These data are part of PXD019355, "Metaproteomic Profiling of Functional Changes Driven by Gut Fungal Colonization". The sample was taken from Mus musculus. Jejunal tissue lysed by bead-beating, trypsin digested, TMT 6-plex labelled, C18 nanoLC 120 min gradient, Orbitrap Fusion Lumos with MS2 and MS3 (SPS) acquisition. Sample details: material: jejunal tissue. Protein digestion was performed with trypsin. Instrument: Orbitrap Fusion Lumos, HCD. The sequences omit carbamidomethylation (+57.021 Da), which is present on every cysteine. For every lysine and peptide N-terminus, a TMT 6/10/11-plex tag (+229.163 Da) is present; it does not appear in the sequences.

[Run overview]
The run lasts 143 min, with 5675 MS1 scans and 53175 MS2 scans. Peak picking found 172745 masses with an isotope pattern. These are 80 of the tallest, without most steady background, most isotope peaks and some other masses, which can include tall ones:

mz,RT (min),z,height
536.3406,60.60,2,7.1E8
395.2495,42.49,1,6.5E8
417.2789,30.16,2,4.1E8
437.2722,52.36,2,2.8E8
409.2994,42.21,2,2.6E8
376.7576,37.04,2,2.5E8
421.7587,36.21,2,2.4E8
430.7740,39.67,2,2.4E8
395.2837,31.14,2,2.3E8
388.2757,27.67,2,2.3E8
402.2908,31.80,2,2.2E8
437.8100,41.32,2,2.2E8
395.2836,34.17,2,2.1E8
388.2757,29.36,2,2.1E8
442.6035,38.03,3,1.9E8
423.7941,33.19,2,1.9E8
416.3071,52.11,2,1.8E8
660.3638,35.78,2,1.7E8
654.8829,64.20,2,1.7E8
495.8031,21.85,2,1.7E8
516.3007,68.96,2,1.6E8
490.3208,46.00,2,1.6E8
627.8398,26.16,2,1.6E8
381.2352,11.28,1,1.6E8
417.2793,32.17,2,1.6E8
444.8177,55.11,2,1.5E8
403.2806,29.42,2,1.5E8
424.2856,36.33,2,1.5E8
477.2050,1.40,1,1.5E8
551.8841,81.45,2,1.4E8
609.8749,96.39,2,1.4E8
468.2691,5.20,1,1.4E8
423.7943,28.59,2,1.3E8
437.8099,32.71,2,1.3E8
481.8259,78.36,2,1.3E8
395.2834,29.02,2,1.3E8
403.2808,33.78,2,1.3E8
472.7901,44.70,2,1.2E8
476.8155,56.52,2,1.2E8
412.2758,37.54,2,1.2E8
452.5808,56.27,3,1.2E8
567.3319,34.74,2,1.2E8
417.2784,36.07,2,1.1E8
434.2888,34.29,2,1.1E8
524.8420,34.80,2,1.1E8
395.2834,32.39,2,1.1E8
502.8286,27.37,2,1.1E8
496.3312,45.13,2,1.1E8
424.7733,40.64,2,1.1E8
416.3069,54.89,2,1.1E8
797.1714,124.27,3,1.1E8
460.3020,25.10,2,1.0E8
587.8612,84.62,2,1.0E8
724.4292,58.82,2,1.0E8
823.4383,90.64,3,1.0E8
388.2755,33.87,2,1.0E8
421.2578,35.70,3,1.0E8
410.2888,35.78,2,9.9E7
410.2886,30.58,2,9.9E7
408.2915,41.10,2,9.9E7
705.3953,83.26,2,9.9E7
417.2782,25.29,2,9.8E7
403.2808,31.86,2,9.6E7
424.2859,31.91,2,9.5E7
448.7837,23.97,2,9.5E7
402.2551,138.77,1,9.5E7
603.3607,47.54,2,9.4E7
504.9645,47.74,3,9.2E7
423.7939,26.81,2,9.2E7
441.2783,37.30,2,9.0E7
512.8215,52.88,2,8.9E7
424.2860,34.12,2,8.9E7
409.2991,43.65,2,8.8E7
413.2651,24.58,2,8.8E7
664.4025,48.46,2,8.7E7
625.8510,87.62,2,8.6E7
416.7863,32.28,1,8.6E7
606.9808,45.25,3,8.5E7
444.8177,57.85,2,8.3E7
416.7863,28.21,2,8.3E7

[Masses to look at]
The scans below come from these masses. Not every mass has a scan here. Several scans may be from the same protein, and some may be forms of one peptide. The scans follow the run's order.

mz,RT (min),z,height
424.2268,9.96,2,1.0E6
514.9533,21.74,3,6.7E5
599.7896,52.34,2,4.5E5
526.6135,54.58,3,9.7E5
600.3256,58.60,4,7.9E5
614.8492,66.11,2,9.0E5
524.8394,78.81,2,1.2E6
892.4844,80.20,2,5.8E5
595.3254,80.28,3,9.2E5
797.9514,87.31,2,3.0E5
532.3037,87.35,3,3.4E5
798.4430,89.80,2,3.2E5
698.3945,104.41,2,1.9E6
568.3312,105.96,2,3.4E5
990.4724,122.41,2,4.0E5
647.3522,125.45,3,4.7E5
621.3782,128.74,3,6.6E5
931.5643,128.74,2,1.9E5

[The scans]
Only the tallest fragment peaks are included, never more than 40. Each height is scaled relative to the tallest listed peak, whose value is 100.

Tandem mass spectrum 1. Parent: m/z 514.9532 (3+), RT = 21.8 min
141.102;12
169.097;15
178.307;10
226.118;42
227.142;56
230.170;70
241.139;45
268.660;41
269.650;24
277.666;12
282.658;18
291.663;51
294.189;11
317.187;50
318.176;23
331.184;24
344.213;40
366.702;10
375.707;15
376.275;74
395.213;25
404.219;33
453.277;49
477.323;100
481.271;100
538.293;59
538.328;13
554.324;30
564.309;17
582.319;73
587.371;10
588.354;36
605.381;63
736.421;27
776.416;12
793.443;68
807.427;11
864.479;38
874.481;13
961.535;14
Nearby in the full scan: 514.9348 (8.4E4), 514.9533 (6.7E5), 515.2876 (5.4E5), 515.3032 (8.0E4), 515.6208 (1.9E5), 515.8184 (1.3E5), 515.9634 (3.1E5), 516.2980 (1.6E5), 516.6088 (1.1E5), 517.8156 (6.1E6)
Candidate sequences:
1. GGHTPAGMQTK [almost certain]
Source protein: Diamine oxidase [copper-containing] (Aoc1, Q8JZQ5)
Annotation: 481.271 b3, 477.323 y2, 376.275 y1, 582.319 b4, 230.170 whole tag, 793.443 y5, 605.381 y3, 291.663 b4++, 453.277 a3, 241.139 b3++, 226.118 PAG internal, 344.213 b2, 864.479 y6, 588.354 y3-NH3, 404.219 b7++, 554.324 a4, 736.421 y4, 395.213 b7-H2O++, 331.184 b5-H2O++, 282.658 b4-H2O++, 564.309 b4-H2O, 375.707 b6++, 169.097 PA internal, 961.535 y7, 776.416 y5-NH3, 141.102 PA-CO internal, 807.427 b7, 294.189 y3-H2O++, 366.702 b6-H2O++, 587.371 y3-H2O

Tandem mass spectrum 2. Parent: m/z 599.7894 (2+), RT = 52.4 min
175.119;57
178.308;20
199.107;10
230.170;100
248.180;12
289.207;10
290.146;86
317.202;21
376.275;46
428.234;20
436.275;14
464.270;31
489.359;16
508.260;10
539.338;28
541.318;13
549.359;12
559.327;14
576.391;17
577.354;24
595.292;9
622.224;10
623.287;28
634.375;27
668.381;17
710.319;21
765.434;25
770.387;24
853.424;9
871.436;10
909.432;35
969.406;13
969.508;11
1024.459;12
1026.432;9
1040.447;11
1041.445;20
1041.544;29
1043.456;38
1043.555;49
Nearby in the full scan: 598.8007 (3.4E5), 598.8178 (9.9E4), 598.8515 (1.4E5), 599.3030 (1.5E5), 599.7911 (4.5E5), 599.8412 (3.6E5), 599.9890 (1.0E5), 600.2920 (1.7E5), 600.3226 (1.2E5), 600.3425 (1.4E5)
Candidate sequences:
1. SFLGCDDR [almost certain]
Source protein: Diamine oxidase [copper-containing] (Aoc1, Q8JZQ5)
Annotation: 230.170 whole tag, 290.146 y2, 175.119 y1, 909.432 b6, 464.270 b2, 634.375 b4, 577.354 b3, 317.202 b1, 436.275 a2, 1024.459 b7, 549.359 a3, 622.224 y5, 289.207 a1

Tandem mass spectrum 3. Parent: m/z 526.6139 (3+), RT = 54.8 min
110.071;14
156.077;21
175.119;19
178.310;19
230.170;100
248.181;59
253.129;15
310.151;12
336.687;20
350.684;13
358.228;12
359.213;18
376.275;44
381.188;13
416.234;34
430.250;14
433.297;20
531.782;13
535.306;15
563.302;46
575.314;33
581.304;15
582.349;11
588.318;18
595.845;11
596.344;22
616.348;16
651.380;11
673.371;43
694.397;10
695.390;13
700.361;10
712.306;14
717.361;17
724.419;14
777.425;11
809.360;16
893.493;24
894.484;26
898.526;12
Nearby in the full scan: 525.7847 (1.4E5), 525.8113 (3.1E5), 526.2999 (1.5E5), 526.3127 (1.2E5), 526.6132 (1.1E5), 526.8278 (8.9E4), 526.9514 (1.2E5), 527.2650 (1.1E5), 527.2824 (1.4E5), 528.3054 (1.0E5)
Candidate sequences:
1. GEFHTPVTVAGPH [almost certain]
Source protein: Diamine oxidase [copper-containing] (Aoc1, Q8JZQ5)
Annotation: 230.170 whole tag, 563.302 b3, 416.234 b2, 156.077 y1, 535.306 a3, 253.129 y2, 581.304 y6, 110.071 Imm-H, 381.188 y4, 350.684 b4++, 310.151 y3, 777.425 y8, 700.361 b4

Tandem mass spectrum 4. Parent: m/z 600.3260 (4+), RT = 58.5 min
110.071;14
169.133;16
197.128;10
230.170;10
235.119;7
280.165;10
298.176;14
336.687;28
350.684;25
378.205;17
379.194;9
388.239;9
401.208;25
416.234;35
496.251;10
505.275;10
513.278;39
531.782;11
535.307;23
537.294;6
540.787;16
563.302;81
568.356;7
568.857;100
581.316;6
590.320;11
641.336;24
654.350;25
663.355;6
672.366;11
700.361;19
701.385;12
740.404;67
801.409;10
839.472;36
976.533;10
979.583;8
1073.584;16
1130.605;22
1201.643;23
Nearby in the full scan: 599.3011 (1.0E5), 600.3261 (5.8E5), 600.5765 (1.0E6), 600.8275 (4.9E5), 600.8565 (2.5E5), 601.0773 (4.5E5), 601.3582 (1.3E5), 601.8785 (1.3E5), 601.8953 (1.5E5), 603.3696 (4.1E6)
Relative to scan 3, the neutral mass is about 820.46 Da heavier. Recurring here: scan 3's b2, b3, b4 and b4++. Moved by the same mass: scan 3's y1 to 976.533 (y9 here), y2 to 1073.584 (y10 here), y3 to 1130.605 (y11 here), y4 to 1201.643 (y12 here).
Candidate sequences:
1. GEFHTPVTVAGPHVVQPSGPR [almost certain]
Source protein: Diamine oxidase [copper-containing] (Aoc1, Q8JZQ5)
Annotation: 563.302 b3, 740.404 y7, 513.278 y5, 839.472 y8, 416.234 b2, 654.350 b11-H2O++, 350.684 b4++, 401.208 b5++, 641.336 y6, 535.307 a3, 1201.643 y12, 1130.605 y11, 700.361 b4, 1073.584 y10, 540.787 b8-H2O++, 169.133 PV-CO internal, 298.176 TPV internal, 110.071 Imm-H, 701.385 y14++, 590.320 b9-H2O++, 672.366 a4, 230.170 whole tag, 197.128 PV internal, 496.251 y5-NH3, 801.409 b5, 280.165 TPV-H2O internal, 976.533 y9, 388.239 a2, 235.119 PH internal, 537.294 y10++, 663.355 b11++

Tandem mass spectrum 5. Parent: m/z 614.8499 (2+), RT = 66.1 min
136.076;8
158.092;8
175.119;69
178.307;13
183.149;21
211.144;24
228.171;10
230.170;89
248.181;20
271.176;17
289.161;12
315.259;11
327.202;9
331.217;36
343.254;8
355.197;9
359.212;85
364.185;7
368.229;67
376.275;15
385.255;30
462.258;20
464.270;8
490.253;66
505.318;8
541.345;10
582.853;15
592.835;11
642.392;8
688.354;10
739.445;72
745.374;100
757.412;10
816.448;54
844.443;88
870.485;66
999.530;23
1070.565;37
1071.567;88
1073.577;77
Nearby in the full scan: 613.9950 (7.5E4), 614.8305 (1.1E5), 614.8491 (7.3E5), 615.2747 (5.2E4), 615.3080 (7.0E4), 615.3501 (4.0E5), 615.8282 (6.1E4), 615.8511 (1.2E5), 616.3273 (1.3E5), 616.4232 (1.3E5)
Candidate sequences:
1. EMPTGVPLR [almost certain]
Source protein: Diamine oxidase [copper-containing] (Aoc1, Q8JZQ5)
Annotation: 745.374 b5, 230.170 whole tag, 844.443 b6, 359.212 b1, 739.445 y7, 175.119 y1, 368.229 y3-NH3, 870.485 y8, 490.253 b2, 816.448 a6, 331.217 a1, 385.255 y3, 211.144 PL internal, 183.149 PL-CO internal, 462.258 a2, 271.176 y5++, 688.354 b4, 541.345 y5, 355.197 PTGV internal, 642.392 y6, 158.092 y1-NH3

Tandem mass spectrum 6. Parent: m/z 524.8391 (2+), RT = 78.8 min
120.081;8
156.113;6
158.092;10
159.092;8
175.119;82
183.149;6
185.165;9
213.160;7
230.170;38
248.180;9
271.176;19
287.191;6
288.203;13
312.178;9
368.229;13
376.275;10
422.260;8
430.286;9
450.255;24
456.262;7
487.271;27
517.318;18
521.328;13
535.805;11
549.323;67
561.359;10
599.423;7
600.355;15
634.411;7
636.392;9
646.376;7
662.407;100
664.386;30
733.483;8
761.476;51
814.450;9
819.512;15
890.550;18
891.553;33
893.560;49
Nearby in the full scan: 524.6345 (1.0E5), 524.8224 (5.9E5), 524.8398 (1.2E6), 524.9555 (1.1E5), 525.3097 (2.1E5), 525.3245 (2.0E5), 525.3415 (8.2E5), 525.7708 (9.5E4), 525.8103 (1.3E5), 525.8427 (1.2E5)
Candidate sequences:
1. GYVLVLR [almost certain]
Source protein: Diamine oxidase [copper-containing] (Aoc1, Q8JZQ5)
Annotation: 662.407 b4, 175.119 y1, 549.323 b3, 761.476 b5, 230.170 whole tag, 450.255 b2, 271.176 y2-NH3, 288.203 y2, 521.328 a3, 158.092 y1-NH3, 185.165 VL-CO internal, 733.483 a5, 422.260 a2, 213.160 VL internal, 634.411 a4, 599.423 y5, 287.191 b1

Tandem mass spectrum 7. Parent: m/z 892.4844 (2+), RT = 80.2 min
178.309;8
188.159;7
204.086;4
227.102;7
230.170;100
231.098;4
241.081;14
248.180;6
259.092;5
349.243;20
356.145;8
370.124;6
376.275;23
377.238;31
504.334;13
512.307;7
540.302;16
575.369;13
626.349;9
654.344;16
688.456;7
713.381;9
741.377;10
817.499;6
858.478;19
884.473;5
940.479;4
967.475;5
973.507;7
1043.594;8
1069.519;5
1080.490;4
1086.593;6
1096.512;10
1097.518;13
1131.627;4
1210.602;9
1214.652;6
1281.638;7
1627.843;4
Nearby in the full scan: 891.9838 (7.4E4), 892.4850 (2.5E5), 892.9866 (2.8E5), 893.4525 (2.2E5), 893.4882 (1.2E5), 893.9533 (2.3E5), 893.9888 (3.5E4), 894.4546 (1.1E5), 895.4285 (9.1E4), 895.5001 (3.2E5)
Candidate sequences:
1. FYNSPEELAQK [almost certain]
Source protein: Diamine oxidase [copper-containing] (Aoc1, Q8JZQ5)
Annotation: 230.170 whole tag, 377.238 b1, 376.275 y1, 349.243 a1, 654.344 b3, 540.302 b2, 241.081 EE-H2O internal, 1097.518 b7 13C, 504.334 y2, 575.369 y3, 1096.512 b7, 741.377 b4, 626.349 a3, 713.381 a4, 1043.594 y7, 356.145 PEE internal, 688.456 y4, 512.307 a2, 227.102 PE internal, 817.499 y5, 259.092 EE internal, 967.475 b6, 231.098 EE-CO internal

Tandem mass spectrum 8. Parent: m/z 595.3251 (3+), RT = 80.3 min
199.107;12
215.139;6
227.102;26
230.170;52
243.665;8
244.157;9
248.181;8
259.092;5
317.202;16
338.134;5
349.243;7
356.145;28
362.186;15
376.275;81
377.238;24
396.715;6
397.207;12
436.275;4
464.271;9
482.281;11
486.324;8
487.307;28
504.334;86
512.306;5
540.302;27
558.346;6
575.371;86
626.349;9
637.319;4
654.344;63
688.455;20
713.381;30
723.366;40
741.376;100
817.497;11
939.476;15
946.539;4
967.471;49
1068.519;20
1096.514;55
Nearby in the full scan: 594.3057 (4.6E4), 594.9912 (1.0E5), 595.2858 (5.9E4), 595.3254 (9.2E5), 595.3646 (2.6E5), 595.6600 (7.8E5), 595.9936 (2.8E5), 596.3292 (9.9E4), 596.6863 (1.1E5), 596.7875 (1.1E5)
Same neutral mass as scan 7, at another charge and at about the same time. Recurring here: scan 7's b4, b6, b7, y1, y2, y3, y4 and y5.
Candidate sequences:
1. FYNSPEELAQK [almost certain]
Source protein: Diamine oxidase [copper-containing] (Aoc1, Q8JZQ5)
Annotation: 741.376 b4, 504.334 y2, 575.371 y3, 376.275 y1, 654.344 b3, 1096.514 b7, 230.170 whole tag, 967.471 b6, 723.366 b4-H2O, 713.381 a4, 356.145 PEE internal, 487.307 y2-NH3, 540.302 b2, 227.102 PE internal, 377.238 b1, 1068.519 a7, 688.455 y4, 939.476 a6, 199.107 PE-CO internal, 817.497 y5, 244.157 y2-NH3++, 626.349 a3, 486.324 y2-H2O, 349.243 a1, 558.346 y3-NH3, 338.134 PEE-H2O internal, 512.306 a2, 259.092 EE internal, 637.319 b3-NH3, 946.539 y6

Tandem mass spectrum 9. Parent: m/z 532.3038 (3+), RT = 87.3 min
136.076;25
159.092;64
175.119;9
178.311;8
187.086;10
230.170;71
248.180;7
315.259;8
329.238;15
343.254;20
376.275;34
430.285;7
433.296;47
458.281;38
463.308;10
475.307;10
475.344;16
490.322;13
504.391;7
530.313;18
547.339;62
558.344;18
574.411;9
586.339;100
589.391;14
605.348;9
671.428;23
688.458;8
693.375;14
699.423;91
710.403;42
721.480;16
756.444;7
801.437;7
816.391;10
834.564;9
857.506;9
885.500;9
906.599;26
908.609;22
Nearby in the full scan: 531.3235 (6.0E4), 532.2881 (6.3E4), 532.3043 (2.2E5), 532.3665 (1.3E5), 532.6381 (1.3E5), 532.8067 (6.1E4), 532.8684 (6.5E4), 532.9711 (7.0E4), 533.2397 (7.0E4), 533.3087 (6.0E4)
Candidate sequences:
1. VEQLWYNGK [almost certain]
Source protein: Diamine oxidase [copper-containing] (Aoc1, Q8JZQ5)
Annotation: 586.339 b3, 699.423 b4, 230.170 whole tag, 159.092 Imm-W, 547.339 y3, 433.296 y2, 710.403 y4, 458.281 b2, 376.275 y1, 136.076 Imm-Y, 671.428 a4, 558.344 a3, 530.313 y3-NH3, 329.238 b1, 693.375 y4-NH3, 857.506 a5, 885.500 b5, 430.285 a2

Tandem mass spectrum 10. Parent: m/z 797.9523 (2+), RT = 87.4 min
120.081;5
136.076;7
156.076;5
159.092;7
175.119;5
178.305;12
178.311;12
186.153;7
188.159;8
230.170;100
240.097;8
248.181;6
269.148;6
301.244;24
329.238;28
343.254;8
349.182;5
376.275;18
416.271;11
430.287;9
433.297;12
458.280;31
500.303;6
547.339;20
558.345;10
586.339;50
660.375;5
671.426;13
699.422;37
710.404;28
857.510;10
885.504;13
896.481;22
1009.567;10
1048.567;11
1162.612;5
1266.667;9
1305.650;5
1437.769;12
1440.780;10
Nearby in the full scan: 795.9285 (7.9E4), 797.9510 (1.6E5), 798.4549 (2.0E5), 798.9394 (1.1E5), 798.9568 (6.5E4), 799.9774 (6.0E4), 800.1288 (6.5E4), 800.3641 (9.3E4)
The same neutral mass as scan 9, at another charge and at about the same time. The peaks in common include that scan's b2, b3, b4, b5, y1, y2, y3 and y4.
Candidate sequences:
1. VEQLWYNGK [almost certain]
Source protein: Diamine oxidase [copper-containing] (Aoc1, Q8JZQ5)
Annotation: 230.170 whole tag, 586.339 b3, 699.422 b4, 458.280 b2, 329.238 b1, 710.404 y4, 301.244 a1, 896.481 y5, 547.339 y3, 376.275 y1, 671.426 a4, 885.504 b5, 433.297 y2, 416.271 y2-NH3, 1048.567 b6, 1009.567 y6, 558.345 a3, 857.510 a5, 430.287 a2, 1266.667 y8, 159.092 Imm-W, 136.076 Imm-Y, 1162.612 b7

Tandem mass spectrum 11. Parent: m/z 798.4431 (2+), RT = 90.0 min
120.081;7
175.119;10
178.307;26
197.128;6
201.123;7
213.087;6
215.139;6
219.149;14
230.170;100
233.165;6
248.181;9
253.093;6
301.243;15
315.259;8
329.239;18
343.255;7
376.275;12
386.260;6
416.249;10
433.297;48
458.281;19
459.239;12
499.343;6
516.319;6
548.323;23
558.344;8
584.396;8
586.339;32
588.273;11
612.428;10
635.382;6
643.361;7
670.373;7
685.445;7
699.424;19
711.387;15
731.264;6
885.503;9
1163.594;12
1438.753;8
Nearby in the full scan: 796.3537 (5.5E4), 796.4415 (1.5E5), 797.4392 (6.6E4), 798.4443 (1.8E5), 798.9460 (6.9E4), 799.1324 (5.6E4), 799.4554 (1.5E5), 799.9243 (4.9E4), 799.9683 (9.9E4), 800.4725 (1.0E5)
Compared with scan 10, this peptide measures about 0.98 Da heavier. The peaks in common include scan 10's b1, b2, b3, b4, b5, y1 and y2. Moved by the same mass: that scan's b7 to 1163.594, y3 to 548.323, y4 to 711.387.
Candidate sequences:
1. VEQLWYN(deam)GK [almost certain]
Source protein: Diamine oxidase [copper-containing] (Aoc1, Q8JZQ5)
Annotation: 230.170 whole tag, 433.297 y2, 586.339 b3, 548.323 y3, 458.281 b2, 699.424 b4, 329.239 b1, 301.243 a1, 711.387 y4, 376.275 y1, 1163.594 b7, 885.503 b5, 558.344 a3

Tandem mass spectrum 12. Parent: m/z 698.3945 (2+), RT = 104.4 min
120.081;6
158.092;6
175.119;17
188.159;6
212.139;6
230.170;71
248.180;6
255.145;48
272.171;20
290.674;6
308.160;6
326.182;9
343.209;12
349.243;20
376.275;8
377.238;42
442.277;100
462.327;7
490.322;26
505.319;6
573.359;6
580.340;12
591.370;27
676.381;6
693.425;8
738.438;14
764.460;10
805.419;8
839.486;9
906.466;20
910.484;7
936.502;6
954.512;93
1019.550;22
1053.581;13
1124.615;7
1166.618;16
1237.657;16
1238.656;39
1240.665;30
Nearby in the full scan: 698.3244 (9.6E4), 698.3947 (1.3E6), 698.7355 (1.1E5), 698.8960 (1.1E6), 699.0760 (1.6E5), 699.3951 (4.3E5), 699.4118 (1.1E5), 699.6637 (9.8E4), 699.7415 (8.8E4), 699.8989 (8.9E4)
Candidate sequences:
1. FLTFTDVAPR [almost certain]
Source protein: Diamine oxidase [copper-containing] (Aoc1, Q8JZQ5)
Annotation: 442.277 y4, 954.512 b6, 230.170 whole tag, 255.145 y2-NH3, 377.238 b1, 591.370 b3, 490.322 b2, 1019.550 y9, 272.171 y2, 349.243 a1, 906.466 y8, 175.119 y1, 738.438 b4, 1053.581 b7, 343.209 y3, 326.182 y3-NH3, 839.486 b5, 805.419 y7, 1124.615 b8, 462.327 a2, 158.092 y1-NH3, 573.359 b3-H2O, 120.081 Imm-F, 936.502 b6-H2O

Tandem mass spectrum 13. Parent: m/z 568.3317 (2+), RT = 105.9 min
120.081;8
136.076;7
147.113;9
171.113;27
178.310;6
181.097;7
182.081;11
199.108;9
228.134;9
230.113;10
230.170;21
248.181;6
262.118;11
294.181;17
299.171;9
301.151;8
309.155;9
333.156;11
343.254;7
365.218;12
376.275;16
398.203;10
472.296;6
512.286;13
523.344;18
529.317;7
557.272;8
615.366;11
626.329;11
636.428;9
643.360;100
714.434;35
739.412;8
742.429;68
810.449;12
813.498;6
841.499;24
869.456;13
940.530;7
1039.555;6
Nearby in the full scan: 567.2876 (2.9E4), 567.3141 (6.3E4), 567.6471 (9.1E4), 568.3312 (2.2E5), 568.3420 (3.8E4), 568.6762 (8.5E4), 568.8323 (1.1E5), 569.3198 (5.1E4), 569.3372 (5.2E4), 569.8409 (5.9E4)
Candidate sequences:
1. LEGNVVLY [almost certain]
Source protein: Diamine oxidase [copper-containing] (Aoc1, Q8JZQ5)
Annotation: 643.360 b4, 742.429 b5, 714.434 a5, 841.499 b6, 230.170 whole tag, 626.329 b4-NH3, 615.366 a4, 182.081 y1, 343.254 b1, 529.317 b3, 136.076 Imm-Y, 472.296 b2, 813.498 a6

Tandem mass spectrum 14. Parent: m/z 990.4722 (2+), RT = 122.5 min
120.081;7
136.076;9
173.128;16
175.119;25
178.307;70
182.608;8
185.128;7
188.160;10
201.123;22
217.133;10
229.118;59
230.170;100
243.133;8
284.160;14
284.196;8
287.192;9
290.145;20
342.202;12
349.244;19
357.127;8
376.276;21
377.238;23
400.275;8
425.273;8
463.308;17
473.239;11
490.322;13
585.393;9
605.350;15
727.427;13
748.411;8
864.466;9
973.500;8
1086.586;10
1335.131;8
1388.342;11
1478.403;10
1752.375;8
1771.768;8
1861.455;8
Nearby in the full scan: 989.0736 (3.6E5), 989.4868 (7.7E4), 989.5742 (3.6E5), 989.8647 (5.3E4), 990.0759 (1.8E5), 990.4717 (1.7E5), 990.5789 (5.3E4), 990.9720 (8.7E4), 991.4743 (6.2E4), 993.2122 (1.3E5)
Candidate sequences:
1. FLDTTGFSFLGCDDR [highly likely]
Source protein: Diamine oxidase [copper-containing] (Aoc1, Q8JZQ5)
Annotation: 230.170 whole tag, 175.119 y1, 377.238 b1, 290.145 y2, 349.244 a1, 605.350 b3, 490.322 b2, 864.466 b6, 120.081 Imm-F

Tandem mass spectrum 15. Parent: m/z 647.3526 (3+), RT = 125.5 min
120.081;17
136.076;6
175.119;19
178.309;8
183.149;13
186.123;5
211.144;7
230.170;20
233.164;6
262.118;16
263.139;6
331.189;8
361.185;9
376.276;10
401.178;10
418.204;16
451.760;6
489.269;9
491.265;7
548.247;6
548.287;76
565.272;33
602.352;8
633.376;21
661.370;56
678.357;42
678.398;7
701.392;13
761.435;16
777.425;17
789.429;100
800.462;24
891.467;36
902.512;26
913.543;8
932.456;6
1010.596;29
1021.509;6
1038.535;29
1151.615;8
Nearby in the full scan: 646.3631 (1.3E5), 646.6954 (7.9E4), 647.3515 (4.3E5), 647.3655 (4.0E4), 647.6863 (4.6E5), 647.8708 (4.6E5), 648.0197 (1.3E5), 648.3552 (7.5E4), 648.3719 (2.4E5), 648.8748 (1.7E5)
Candidate sequences:
1. SSSGLQIFNVLFGGER [almost certain]
Source protein: Diamine oxidase [copper-containing] (Aoc1, Q8JZQ5)
Annotation: 789.429 b6, 548.287 b4, 661.370 b5, 678.357 y6, 891.467 y8, 565.272 y5, 1038.535 y9, 902.512 b7, 633.376 a5, 230.170 whole tag, 175.119 y1, 120.081 Imm-F, 777.425 y7, 418.204 y4, 262.118 FN internal, 761.435 a6, 401.178 y4-NH3, 361.185 y3, 1151.615 y10, 491.265 b3, 548.247 y5-NH3, 1021.509 y9-NH3

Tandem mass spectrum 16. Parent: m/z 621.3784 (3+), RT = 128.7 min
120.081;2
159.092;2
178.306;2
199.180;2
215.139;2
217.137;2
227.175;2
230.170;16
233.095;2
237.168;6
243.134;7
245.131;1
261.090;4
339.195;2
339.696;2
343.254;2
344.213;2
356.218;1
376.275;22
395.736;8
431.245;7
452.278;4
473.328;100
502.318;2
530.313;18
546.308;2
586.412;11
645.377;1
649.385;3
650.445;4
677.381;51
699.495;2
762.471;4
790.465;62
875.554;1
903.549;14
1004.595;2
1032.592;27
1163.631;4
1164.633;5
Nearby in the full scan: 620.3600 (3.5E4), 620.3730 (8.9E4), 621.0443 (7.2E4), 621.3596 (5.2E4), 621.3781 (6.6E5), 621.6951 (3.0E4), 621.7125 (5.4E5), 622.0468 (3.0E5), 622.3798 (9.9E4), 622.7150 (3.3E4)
Candidate sequences:
1. NSVFLIEMLLPK [almost certain]
Source protein: Diamine oxidase [copper-containing] (Aoc1, Q8JZQ5)
Annotation: 473.328 y2, 790.465 b5, 677.381 b4, 1032.592 b7, 376.275 y1, 530.313 b3, 230.170 whole tag, 903.549 b6, 586.412 y3, 431.245 b2, 243.134 IE internal, 237.168 y2++, 1164.633 b8 13C, 1163.631 b8, 762.471 a5, 261.090 EM internal, 649.385 a4, 699.495 y4, 502.318 a3, 120.081 Imm-F, 344.213 b1, 233.095 EM-CO internal, 227.175 LI internal, 215.139 IE-CO internal, 217.137 ML-CO internal, 199.180 LI-CO internal, 1004.595 a7, 356.218 LIE internal, 245.131 ML internal, 875.554 a6

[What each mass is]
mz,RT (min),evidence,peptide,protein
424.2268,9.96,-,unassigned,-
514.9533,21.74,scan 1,GGHTPAGMQTK,Aoc1
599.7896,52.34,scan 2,SFLGCDDR,Aoc1
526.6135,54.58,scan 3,GEFHTPVTVAGPH,Aoc1
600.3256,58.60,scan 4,GEFHTPVTVAGPHVVQPSGPR,Aoc1
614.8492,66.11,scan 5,EMPTGVPLR,Aoc1
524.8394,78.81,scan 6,GYVLVLR,Aoc1
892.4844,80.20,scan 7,FYNSPEELAQK,Aoc1
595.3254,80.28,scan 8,FYNSPEELAQK,Aoc1
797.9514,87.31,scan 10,VEQLWYNGK,Aoc1
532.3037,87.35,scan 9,VEQLWYNGK,Aoc1
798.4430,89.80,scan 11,VEQLWYN(deam)GK,Aoc1
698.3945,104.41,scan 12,FLTFTDVAPR,Aoc1
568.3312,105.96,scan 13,LEGNVVLY,Aoc1
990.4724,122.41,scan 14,FLDTTGFSFLGCDDR,Aoc1
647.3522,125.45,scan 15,SSSGLQIFNVLFGGER,Aoc1
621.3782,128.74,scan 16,NSVFLIEMLLPK,Aoc1
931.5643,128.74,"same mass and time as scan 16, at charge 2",NSVFLIEMLLPK,Aoc1

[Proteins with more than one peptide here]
- Scans 1, 2, 3, 4, 5, 6, 7, 8, 9, 10, 11, 12, 13, 14, 15 and 16: 13 peptides of Diamine oxidase [copper-containing] (Aoc1, Q8JZQ5). These scans cover residues 67-78, 166-190, 233-252, 289-309, 312-319, 330-345, 360-370, 420-428 and 447-453 of its 751 residues.